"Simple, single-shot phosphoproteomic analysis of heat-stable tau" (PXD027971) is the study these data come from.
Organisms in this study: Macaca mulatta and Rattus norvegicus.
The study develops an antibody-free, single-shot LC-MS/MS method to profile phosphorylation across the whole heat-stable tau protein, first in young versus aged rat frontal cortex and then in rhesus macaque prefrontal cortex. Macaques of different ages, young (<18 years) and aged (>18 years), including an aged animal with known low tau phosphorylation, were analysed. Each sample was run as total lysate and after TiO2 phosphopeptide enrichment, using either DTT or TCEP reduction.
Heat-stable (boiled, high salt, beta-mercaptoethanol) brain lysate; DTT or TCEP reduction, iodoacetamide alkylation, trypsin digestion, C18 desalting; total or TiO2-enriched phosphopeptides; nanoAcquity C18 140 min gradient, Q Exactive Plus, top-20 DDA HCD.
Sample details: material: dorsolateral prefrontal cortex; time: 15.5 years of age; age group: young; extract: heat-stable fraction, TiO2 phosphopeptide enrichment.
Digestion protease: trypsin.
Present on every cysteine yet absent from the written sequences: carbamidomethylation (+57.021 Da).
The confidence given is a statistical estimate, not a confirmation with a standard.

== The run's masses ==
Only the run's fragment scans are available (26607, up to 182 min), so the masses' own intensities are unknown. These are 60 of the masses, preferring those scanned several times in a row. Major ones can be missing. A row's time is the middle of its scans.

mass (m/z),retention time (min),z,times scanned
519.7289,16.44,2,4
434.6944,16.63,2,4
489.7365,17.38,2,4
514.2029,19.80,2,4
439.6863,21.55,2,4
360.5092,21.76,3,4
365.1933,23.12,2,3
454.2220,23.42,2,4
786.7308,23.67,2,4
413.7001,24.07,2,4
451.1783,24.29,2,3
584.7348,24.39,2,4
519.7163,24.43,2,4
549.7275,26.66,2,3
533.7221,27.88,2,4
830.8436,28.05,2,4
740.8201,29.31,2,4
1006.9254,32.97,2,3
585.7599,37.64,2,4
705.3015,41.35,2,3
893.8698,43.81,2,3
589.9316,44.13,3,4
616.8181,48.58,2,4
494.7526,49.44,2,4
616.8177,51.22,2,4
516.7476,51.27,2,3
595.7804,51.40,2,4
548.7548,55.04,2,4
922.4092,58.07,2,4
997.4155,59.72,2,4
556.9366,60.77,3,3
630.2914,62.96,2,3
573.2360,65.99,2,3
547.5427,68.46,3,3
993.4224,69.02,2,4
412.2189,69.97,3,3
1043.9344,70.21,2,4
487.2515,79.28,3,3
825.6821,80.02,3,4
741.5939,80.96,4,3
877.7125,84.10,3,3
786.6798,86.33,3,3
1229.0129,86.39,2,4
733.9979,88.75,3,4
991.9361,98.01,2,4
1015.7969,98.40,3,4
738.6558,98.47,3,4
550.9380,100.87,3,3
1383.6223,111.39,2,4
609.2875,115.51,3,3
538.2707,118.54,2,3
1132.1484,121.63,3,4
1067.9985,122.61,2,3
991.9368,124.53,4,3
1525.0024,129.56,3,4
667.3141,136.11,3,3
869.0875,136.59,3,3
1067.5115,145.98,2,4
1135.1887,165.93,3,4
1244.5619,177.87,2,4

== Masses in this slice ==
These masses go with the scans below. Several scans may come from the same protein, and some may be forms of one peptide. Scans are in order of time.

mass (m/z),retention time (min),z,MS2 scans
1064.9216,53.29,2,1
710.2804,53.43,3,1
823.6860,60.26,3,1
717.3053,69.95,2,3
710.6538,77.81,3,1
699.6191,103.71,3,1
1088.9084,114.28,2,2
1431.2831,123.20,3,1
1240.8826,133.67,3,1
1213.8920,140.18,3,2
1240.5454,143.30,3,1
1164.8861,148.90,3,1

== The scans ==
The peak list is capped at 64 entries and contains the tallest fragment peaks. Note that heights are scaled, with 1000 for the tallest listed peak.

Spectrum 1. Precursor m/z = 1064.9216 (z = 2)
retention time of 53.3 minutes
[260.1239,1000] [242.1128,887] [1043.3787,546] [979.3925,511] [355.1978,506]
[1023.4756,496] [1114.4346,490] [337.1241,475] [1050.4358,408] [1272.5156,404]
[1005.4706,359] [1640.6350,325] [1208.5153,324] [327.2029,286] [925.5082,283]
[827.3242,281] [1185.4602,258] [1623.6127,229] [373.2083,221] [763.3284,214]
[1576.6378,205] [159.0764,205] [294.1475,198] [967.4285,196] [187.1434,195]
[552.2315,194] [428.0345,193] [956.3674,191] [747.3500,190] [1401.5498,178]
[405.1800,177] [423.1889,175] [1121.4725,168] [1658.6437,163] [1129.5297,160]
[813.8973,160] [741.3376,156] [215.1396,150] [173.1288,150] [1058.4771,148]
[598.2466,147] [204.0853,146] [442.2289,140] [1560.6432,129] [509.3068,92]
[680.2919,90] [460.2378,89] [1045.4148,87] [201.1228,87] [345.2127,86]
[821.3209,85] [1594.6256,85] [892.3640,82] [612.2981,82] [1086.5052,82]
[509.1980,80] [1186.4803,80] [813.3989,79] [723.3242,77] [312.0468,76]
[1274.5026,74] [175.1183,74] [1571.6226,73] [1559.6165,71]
Peptide candidates:
  SATLSS[Phospho]TESAASEM[Oxidation]QEEM[Oxidation]K 75%
  SATLSST[Phospho]ESAASEM[Oxidation]QEEM[Oxidation]K 20%
Matched peaks (top candidate): y2 = 294.1475 | y3 = 423.1889 | y4 = 552.2315 | y5 = 680.2919 | y6 = 827.3242 | y7 = 956.3674 | y9 = 1114.4346 | y10 = 1185.4602 | y11 = 1272.5156 | y12 = 1401.5498 | b2 = 159.0764 | b3 = 260.1239 | b4 = 373.2083 | b5 = 460.2378 | y3-H2O = 405.1800 | y6-CH4SO = 763.3284 | y7-CH4SO = 892.3640 | y9-CH4SO = 1050.4358 | y10-CH4SO = 1121.4725 | y14-H3PO4 = 1571.6226 | y15-H3PO4 = 1658.6437 | b3-H2O = 242.1128 | b4-H2O = 355.1978 | b5-H2O = 442.2289 | a4 = 345.2127 | int LS-CO = 173.1288 | int TL-CO = 187.1434 | int LS = 201.1228 | int TL = 215.1396

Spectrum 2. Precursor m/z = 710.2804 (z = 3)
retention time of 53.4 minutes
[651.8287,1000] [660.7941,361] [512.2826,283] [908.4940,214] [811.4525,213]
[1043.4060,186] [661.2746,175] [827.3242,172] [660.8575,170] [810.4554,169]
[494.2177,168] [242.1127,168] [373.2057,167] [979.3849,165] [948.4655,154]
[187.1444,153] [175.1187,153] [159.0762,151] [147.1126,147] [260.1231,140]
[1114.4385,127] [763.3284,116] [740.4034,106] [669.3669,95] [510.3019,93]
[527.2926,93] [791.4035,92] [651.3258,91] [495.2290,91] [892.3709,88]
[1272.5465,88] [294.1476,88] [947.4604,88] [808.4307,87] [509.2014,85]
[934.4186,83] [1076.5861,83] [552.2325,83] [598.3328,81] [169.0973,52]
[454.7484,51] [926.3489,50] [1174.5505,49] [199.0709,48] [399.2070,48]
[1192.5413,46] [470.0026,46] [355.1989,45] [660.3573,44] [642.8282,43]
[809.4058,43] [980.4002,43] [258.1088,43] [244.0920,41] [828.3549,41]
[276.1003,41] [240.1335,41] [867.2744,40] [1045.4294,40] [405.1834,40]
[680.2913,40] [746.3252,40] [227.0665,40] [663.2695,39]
Peptide candidates:
  SATLSS[Phospho]TESAASEM[Oxidation]QEEM[Oxidation]K 40%
  SATLSST[Phospho]ESAASEM[Oxidation]QEEM[Oxidation]K 25%
  SATLSSTES[Phospho]AASEM[Oxidation]QEEM[Oxidation]K 15%
  SATLS[Phospho]STESAASEM[Oxidation]QEEM[Oxidation]K 15%
Matched peaks (top candidate): y1 = 147.1126 | y2 = 294.1476 | y4 = 552.2325 | y5 = 680.2913 | y6 = 827.3242 | y8 = 1043.4060 | y9 = 1114.4385 | b2 = 159.0762 | b3 = 260.1231 | b4 = 373.2057 | y3-H2O = 405.1834 | y5-NH3 = 663.2695 | y6-CH4SO = 763.3284 | y7-CH4SO = 892.3709 | b3-H2O = 242.1127 | b4-H2O = 355.1989 | b9-H2O = 926.3489

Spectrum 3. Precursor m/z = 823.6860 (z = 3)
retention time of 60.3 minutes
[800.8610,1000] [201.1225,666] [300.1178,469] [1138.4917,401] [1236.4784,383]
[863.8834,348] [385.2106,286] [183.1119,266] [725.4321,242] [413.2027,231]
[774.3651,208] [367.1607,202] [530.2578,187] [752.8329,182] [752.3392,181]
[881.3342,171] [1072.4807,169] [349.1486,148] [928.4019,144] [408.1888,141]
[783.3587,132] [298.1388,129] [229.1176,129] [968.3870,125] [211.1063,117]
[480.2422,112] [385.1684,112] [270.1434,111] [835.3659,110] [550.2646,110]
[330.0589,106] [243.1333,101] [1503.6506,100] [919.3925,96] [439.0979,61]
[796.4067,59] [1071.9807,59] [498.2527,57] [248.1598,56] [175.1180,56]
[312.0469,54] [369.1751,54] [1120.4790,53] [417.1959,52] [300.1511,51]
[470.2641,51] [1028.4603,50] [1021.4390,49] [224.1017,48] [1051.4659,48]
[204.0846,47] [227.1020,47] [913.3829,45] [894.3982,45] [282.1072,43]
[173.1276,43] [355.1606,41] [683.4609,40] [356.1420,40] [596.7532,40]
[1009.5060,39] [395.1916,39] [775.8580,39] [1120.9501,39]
Peptide candidates:
  EVSSLEGS[Phospho]PPPCRGQEEAACTK 90%
Matched peaks: y2 = 248.1598 | y3 = 408.1888 | y5 = 550.2646 | y13 = 1503.6506 | y13^2 = 752.3392 | y14^2 = 800.8610 | y20^2 = 1120.9501 | b2 = 229.1176 | y8-NH3 = 919.3925 | y15-H3PO4^2 = 835.3659 | y16-H3PO4^2 = 863.8834 | y17-H3PO4^2 = 928.4019 | y17-H2O^2 = 968.3870 | y19-H3PO4^2 = 1028.4603 | y20-H3PO4^2 = 1071.9807 | b2-H2O = 211.1063 | b3-H2O = 298.1388 | b4-H2O = 385.1684 | b5-H2O = 498.2527 | a2 = 201.1225 | int LE = 243.1333 | int SSLE = 417.1959

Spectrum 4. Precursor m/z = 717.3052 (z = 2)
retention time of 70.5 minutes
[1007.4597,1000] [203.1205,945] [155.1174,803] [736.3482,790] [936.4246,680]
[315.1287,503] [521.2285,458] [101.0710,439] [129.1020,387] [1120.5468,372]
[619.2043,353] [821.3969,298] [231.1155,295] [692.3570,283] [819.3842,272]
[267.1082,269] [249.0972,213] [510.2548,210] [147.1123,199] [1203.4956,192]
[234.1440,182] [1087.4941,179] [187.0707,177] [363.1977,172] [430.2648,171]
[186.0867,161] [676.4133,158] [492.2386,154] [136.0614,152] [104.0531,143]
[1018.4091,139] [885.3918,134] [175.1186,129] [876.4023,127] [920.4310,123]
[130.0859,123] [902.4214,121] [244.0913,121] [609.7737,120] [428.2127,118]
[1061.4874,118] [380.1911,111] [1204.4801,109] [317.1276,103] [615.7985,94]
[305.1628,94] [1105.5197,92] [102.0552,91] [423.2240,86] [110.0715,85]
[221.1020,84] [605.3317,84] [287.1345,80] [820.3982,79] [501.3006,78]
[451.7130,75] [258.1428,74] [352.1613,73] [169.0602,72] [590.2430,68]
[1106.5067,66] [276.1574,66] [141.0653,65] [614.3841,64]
Peptide candidates:
  VMGQTT[Phospho]PESFEK 90%
  VMGQT[Phospho]TPESFEK 10%
Matched peaks (top candidate): y1 = 147.1123 | y2 = 276.1574 | y3 = 423.2240 | y4 = 510.2548 | y6 = 736.3482 | y8 = 1018.4091 | y10 = 1203.4956 | b2 = 231.1155 | y1-H2O = 129.1020 | y1-NH3 = 130.0859 | y2-H2O = 258.1428 | y4-H2O = 492.2386 | y7-H3PO4 = 819.3842 | y8-H3PO4 = 920.4310 | y10-H3PO4 = 1105.5197 | a2 = 203.1205 | int GQT = 287.1345 | int MGQ = 317.1276 | int PESFE = 590.2430 | immonium Q = 101.0710 | immonium E = 102.0552 | immonium M = 104.0531
Probable second peptide in the scan: ADQLADESLESTR, charge 2, m/z 717.84; its peaks: y1 = 175.1186 | b2 = 187.0707 | b3 = 315.1287 | y3 = 363.1977 | b4 = 428.2127 | y6 = 692.3570 | y7 = 821.3969 | y8 = 936.4246 | y9 = 1007.4597 | y10 = 1120.5468

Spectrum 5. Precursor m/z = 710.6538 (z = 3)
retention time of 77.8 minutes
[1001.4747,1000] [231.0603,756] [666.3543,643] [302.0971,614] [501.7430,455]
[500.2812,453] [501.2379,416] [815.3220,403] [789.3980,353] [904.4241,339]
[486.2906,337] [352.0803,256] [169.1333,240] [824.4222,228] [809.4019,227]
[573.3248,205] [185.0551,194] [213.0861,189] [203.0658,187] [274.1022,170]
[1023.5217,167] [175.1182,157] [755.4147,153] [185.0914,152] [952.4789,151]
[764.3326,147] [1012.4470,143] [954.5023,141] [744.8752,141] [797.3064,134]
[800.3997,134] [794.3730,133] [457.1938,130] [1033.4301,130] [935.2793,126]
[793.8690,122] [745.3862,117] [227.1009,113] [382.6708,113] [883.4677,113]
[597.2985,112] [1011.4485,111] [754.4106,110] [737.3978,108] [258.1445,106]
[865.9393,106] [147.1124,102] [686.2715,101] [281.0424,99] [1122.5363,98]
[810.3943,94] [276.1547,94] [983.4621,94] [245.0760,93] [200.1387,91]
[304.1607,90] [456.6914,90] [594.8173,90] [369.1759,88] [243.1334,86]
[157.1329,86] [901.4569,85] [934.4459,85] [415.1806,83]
Peptide candidates:
  DDALELQSHAQSAPS[Phospho]PVER 99%
Matched peaks: y1 = 175.1182 | y2 = 304.1607 | y4 = 500.2812 | y6 = 764.3326 | y6^2 = 382.6708 | y14^2 = 793.8690 | b2 = 231.0603 | b3 = 302.0971 | b4 = 415.1806 | y6-H3PO4 = 666.3543 | y7-H3PO4 = 737.3978 | y8-H3PO4 = 824.4222 | y9-H3PO4 = 952.4789 | y9-NH3 = 1033.4301 | y10-H3PO4 = 1023.5217 | y14-H3PO4^2 = 744.8752 | y15-H3PO4^2 = 809.4019 | y16-H3PO4^2 = 865.9393 | y17-H3PO4^2 = 901.4569 | a2 = 203.0658 | a3 = 274.1022 | y14^2 isotope = 794.3730

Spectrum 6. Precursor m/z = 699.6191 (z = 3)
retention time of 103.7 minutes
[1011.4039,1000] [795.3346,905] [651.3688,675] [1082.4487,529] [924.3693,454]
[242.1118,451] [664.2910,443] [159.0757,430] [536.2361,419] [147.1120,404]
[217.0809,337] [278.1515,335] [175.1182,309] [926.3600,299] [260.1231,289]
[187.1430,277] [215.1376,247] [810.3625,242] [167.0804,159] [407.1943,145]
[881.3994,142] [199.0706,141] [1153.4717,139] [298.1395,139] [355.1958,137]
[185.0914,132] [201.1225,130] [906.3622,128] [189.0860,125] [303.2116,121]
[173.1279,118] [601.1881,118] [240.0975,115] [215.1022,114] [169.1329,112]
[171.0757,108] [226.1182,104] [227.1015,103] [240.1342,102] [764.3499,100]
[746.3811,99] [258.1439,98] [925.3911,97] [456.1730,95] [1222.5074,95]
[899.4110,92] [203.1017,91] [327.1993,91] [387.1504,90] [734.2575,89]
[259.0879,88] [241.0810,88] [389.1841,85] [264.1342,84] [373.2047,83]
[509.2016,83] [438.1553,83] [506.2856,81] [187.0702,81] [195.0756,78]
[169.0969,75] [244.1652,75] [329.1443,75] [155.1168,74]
Peptide candidates:
  SATLSS[Phospho]TESAASEMQEEMK 45%
  SATLSST[Phospho]ESAASEMQEEMK 25%
  SATLS[Phospho]STESAASEMQEEMK 20%
Matched peaks (top candidate): y1 = 147.1120 | y2 = 278.1515 | y3 = 407.1943 | y4 = 536.2361 | y5 = 664.2910 | y6 = 795.3346 | y7 = 924.3693 | y8 = 1011.4039 | y9 = 1082.4487 | y10 = 1153.4717 | b2 = 159.0757 | b3 = 260.1231 | b4 = 373.2047 | y3-H2O = 389.1841 | y7-H2O = 906.3622 | y11-H2O = 1222.5074 | b3-H2O = 242.1118 | b4-H2O = 355.1958 | int LS-CO = 173.1279 | int TL-CO = 187.1430 | int ES-CO = 189.0860 | int ES-H2O = 199.0706 | int LS = 201.1225 | int TL = 215.1376 | int ES = 217.0809 | int QEE = 387.1504

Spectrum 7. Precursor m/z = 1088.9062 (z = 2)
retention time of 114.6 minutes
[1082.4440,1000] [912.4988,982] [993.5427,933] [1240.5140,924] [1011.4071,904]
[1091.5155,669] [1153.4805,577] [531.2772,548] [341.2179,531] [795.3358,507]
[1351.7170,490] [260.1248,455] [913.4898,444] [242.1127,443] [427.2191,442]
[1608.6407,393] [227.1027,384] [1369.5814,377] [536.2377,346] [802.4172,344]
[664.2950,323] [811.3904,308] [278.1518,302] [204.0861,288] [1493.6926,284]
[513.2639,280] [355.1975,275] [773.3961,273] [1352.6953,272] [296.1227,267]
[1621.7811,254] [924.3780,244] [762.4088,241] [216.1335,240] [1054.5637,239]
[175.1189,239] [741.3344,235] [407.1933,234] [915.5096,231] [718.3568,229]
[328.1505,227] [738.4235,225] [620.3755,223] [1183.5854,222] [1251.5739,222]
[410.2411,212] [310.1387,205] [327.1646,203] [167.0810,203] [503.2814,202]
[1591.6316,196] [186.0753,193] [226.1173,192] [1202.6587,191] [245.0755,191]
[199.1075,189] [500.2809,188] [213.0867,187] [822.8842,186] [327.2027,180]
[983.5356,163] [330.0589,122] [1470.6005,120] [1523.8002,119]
Peptide candidates:
  SATLS[Phospho]S[Phospho]TESAASEMQEEMK 70%
  S[Phospho]ATLS[Phospho]STESAASEMQEEMK 10%
Matched peaks (top candidate): y2 = 278.1518 | y3 = 407.1933 | y4 = 536.2377 | y5 = 664.2950 | y6 = 795.3358 | y7 = 924.3780 | y8 = 1011.4071 | y9 = 1082.4440 | y10 = 1153.4805 | y11 = 1240.5140 | y13 = 1470.6005 | b3 = 260.1248 | b3-H2O = 242.1127 | b4-H2O = 355.1975

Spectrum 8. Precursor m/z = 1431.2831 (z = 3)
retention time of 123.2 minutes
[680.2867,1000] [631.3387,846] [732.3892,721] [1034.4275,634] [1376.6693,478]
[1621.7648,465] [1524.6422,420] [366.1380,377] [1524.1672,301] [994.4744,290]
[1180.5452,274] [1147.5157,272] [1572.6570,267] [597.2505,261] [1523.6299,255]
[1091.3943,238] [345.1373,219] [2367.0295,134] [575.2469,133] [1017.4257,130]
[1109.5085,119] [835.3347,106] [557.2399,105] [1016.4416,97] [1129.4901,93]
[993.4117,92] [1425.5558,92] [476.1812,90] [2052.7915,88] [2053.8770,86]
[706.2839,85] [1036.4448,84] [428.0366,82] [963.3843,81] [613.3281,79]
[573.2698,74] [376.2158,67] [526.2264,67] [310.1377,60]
Peptide candidates:
  SQEMVMEQAIPPDSAET[Phospho]PTDSETDGSTPVADFDTPGTTQK selected as M+1 50%
  SQEMVMEQAIPPDS[Phospho]AETPTDSETDGSTPVADFDTPGTTQK selected as M+1 30%
Matched peaks (top candidate): y3 = 376.2158 | y6 = 631.3387 | y7 = 732.3892 | y9 = 994.4744 | y10 = 1109.5085 | y11 = 1180.5452 | y13 = 1376.6693 | y16 = 1621.7648 | y23 = 2367.0295 | y30^2 = 1572.6570 | b3 = 345.1373 | b4 = 476.1812 | b5 = 575.2469 | b6 = 706.2839 | b7 = 835.3347 | b8 = 963.3843 | b9 = 1034.4275 | b10 = 1147.5157 | y6-H2O = 613.3281 | b5-H2O = 557.2399 | b10-H2O = 1129.4901 | int PPD = 310.1377 | int PPDSAE = 597.2505

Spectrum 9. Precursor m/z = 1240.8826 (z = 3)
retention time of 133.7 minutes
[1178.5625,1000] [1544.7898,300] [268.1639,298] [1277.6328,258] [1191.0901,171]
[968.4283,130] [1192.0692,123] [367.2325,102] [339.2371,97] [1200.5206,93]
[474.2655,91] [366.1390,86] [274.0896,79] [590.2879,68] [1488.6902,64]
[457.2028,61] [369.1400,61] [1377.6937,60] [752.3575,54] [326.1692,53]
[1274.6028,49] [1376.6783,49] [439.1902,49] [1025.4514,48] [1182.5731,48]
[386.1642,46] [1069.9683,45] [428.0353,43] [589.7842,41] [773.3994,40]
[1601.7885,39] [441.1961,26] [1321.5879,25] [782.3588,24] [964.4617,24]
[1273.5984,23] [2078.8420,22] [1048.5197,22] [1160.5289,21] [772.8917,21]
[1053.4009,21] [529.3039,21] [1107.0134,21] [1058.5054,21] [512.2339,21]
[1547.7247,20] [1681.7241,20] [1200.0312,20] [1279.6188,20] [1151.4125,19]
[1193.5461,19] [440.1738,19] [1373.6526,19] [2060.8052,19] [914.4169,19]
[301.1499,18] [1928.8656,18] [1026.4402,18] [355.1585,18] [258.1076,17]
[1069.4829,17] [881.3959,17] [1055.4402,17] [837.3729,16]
Peptide candidates:
  QEQAPVEDAGPAGANEDDS[Phospho]DVPAVVPLSEYDAVER selected as M+1 65%
  QEQAPVEDAGPAGAN[Deamidated]EDDS[Phospho]DVPAVVPLSEYDAVER 20%
Matched peaks (top candidate): y4 = 474.2655 | y6 = 752.3575 | y7 = 881.3959 | y7^2 = 441.1961 | y10 = 1178.5625 | y10^2 = 589.7842 | y11 = 1277.6328 | y12 = 1376.6783 | y14 = 1544.7898 | y14^2 = 772.8917 | y21^2 = 1200.0312 | b2 = 258.1076 | b3 = 386.1642 | b4 = 457.2028 | b7 = 782.3588 | b9 = 968.4283 | b10 = 1025.4514 | b12 = 1193.5461 | b14 = 1321.5879 | y19-H2O^2 = 1069.4829 | y19-NH3^2 = 1069.9683 | b3-NH3 = 369.1400 | b4-H2O = 439.1902 | b4-NH3 = 440.1738 | int APV = 268.1639 | int PVE = 326.1692 | int VPAV = 367.2325 | int PVEDA = 512.2339 | y10^2 isotope = 590.2879 | y14^2 isotope = 773.3994

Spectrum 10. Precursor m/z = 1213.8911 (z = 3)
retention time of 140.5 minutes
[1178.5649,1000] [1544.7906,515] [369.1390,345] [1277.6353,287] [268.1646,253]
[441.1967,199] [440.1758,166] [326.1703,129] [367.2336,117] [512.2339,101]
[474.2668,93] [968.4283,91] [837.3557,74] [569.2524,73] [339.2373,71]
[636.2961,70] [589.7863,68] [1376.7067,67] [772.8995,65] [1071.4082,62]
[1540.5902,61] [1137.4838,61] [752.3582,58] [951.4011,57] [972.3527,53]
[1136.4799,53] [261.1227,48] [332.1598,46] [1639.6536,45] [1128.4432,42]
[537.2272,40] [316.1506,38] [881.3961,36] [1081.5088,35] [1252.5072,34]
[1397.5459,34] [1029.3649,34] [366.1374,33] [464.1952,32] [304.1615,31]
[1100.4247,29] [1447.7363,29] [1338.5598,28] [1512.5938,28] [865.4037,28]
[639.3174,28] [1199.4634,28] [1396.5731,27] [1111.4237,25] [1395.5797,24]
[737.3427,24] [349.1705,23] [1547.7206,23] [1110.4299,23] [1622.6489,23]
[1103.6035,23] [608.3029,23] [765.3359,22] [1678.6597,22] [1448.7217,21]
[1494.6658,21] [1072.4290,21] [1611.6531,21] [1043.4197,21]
Peptide candidates:
  QEQAPVEDAGPAGANEDDSDVPAVVPLSEYDAVER 90%
Matched peaks: y2 = 304.1615 | y4 = 474.2668 | y6 = 752.3582 | y7 = 881.3961 | y7^2 = 441.1967 | y9 = 1081.5088 | y10 = 1178.5649 | y10^2 = 589.7863 | y11 = 1277.6353 | y11^2 = 639.3174 | y12 = 1376.7067 | y13 = 1447.7363 | y14 = 1544.7906 | y14^2 = 772.8995 | b9 = 968.4283 | b3-NH3 = 369.1390 | b4-NH3 = 440.1758 | b5-NH3 = 537.2272 | b6-NH3 = 636.2961 | b7-NH3 = 765.3359 | b9-NH3 = 951.4011 | int APV = 268.1646 | int PVE = 326.1703 | int VPAV = 367.2336 | int PVEDA = 512.2339 | int PVEDAG = 569.2524

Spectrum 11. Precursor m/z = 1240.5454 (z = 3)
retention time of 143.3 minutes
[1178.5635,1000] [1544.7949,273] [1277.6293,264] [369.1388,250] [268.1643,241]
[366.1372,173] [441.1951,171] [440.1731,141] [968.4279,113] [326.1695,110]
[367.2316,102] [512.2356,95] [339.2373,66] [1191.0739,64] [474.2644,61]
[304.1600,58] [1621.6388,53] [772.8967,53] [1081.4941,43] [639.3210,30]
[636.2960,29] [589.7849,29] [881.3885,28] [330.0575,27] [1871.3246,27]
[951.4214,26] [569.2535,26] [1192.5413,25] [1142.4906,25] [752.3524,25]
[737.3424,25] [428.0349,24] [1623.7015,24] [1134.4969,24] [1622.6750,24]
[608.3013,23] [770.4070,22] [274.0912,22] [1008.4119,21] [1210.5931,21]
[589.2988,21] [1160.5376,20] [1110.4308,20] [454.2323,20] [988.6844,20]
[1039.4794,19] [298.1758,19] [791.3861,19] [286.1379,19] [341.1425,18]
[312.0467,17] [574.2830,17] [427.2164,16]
Compared with scan 10, the neutral mass is about 79.96 Da heavier. The peaks in common include that scan's y6, y7, y10, y10^2, y11, y11^2, y14 and y14^2.
Peptide candidates:
  QEQAPVEDAGPAGANEDDS[Phospho]DVPAVVPLSEYDAVER 90%
Matched peaks: y2 = 304.1600 | y4 = 474.2644 | y6 = 752.3524 | y7 = 881.3885 | y10 = 1178.5635 | y10^2 = 589.7849 | y11 = 1277.6293 | y11^2 = 639.3210 | y14 = 1544.7949 | y14^2 = 772.8967 | b9 = 968.4279 | y31-NH3^2 = 1623.7015 | b3-NH3 = 369.1388 | b4-NH3 = 440.1731 | b6-NH3 = 636.2960 | int APV = 268.1643 | int DAV = 286.1379 | int PLS = 298.1758 | int PVE = 326.1695 | int DAGP = 341.1425 | int VPAV = 367.2316 | int PLSE = 427.2164 | int PVED = 441.1951 | int PVEDA = 512.2356 | int PVEDAG = 569.2535

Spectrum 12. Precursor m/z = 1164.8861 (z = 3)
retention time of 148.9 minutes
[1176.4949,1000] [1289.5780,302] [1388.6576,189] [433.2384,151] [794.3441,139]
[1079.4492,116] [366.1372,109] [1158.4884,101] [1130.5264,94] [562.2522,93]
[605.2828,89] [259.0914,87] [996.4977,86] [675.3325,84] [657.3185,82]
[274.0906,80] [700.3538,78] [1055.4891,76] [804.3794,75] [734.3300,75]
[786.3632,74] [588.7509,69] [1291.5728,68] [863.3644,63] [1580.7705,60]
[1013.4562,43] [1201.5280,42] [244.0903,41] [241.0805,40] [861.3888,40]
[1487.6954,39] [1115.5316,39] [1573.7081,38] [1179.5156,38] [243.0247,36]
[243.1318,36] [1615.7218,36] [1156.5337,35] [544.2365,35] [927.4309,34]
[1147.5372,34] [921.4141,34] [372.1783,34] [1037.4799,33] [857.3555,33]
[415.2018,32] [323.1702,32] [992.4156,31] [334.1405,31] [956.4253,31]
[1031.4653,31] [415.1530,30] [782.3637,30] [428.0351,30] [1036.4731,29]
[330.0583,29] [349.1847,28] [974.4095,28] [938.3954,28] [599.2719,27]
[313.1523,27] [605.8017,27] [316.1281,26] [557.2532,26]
Peptide candidates:
  TMTVEIEGSTVNDQQLEEVVLPSEEEGDGAGTK selected as M+1 95%
Matched peaks: y5 = 433.2384 | y7 = 605.2828 | y8 = 734.3300 | y9 = 863.3644 | y10 = 992.4156 | y11 = 1079.4492 | y12 = 1176.4949 | y12^2 = 588.7509 | y13 = 1289.5780 | y14 = 1388.6576 | y15 = 1487.6954 | y21^2 = 1115.5316 | b3 = 334.1405 | b5 = 562.2522 | b6 = 675.3325 | b7 = 804.3794 | b8 = 861.3888 | y10-H2O = 974.4095 | y12-H2O = 1158.4884 | y18-NH3^2 = 921.4141 | b3-H2O = 316.1281 | b4-H2O = 415.2018 | b5-H2O = 544.2365 | b6-H2O = 657.3185 | b7-H2O = 786.3632 | b10-H2O = 1031.4653 | b11-H2O = 1130.5264 | b15-H2O = 1615.7218 | int EE-H2O = 241.0805 | int EI = 243.1318 | int DQ = 244.0903 | int EE = 259.0914

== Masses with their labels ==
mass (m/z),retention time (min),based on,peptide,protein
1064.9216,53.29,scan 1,SATLSS[Phospho]TESAASEM[Oxidation]QEEM[Oxidation]K (site uncertain),A kinase-anchoring proteins AKAP-5 and AKAP-12 calmodulin (CaM)-binding domain-containing protein (G7MQ44)
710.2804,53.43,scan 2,SATLSS[Phospho]TESAASEM[Oxidation]QEEM[Oxidation]K (site uncertain),A kinase-anchoring proteins AKAP-5 and AKAP-12 calmodulin (CaM)-binding domain-containing protein (G7MQ44)
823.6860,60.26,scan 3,EVSSLEGS[Phospho]PPPCRGQEEAACTK,A kinase-anchoring proteins AKAP-5 and AKAP-12 calmodulin (CaM)-binding domain-containing protein (G7MQ44)
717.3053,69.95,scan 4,VMGQTT[Phospho]PESFEK (site uncertain),A kinase-anchoring proteins AKAP-5 and AKAP-12 calmodulin (CaM)-binding domain-containing protein (G7MQ44)
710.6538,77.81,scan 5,DDALELQSHAQSAPS[Phospho]PVER,A kinase-anchoring proteins AKAP-5 and AKAP-12 calmodulin (CaM)-binding domain-containing protein (G7MQ44)
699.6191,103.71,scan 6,SATLSS[Phospho]TESAASEMQEEMK (site uncertain),A kinase-anchoring proteins AKAP-5 and AKAP-12 calmodulin (CaM)-binding domain-containing protein (G7MQ44)
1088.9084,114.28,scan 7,SATLS[Phospho]S[Phospho]TESAASEMQEEMK (uncertain),"A kinase-anchoring proteins AKAP-5 and AKAP-12 calmodulin (CaM)-binding domain-containing protein (G7MQ44), if the peptide is right"
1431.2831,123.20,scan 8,SQEMVMEQAIPPDSAET[Phospho]PTDSETDGSTPVADFDTPGTTQK selected as M+1 (uncertain),"A kinase-anchoring proteins AKAP-5 and AKAP-12 calmodulin (CaM)-binding domain-containing protein (G7MQ44), if the peptide is right"
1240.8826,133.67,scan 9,QEQAPVEDAGPAGANEDDS[Phospho]DVPAVVPLSEYDAVER selected as M+1 (uncertain),A kinase-anchoring proteins AKAP-5 and AKAP-12 calmodulin (CaM)-binding domain-containing protein (G7MQ44)
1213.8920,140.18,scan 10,QEQAPVEDAGPAGANEDDSDVPAVVPLSEYDAVER,A kinase-anchoring proteins AKAP-5 and AKAP-12 calmodulin (CaM)-binding domain-containing protein (G7MQ44)
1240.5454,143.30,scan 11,QEQAPVEDAGPAGANEDDS[Phospho]DVPAVVPLSEYDAVER,A kinase-anchoring proteins AKAP-5 and AKAP-12 calmodulin (CaM)-binding domain-containing protein (G7MQ44)
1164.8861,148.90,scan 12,TMTVEIEGSTVNDQQLEEVVLPSEEEGDGAGTK selected as M+1,A kinase-anchoring proteins AKAP-5 and AKAP-12 calmodulin (CaM)-binding domain-containing protein (G7MQ44)

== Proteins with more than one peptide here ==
- Scans 1, 2, 3, 4, 5, 6, 9, 10, 11 and 12: 6 peptides of A kinase-anchoring proteins AKAP-5 and AKAP-12 calmodulin (CaM)-binding domain-containing protein (EGK_15252, G7MQ44). These scans cover residues 586-604, 769-803, 1057-1068, 1263-1281, 1334-1355 and 1588-1620 of its 1729 residues. Scans 7 and 8 may belong here too.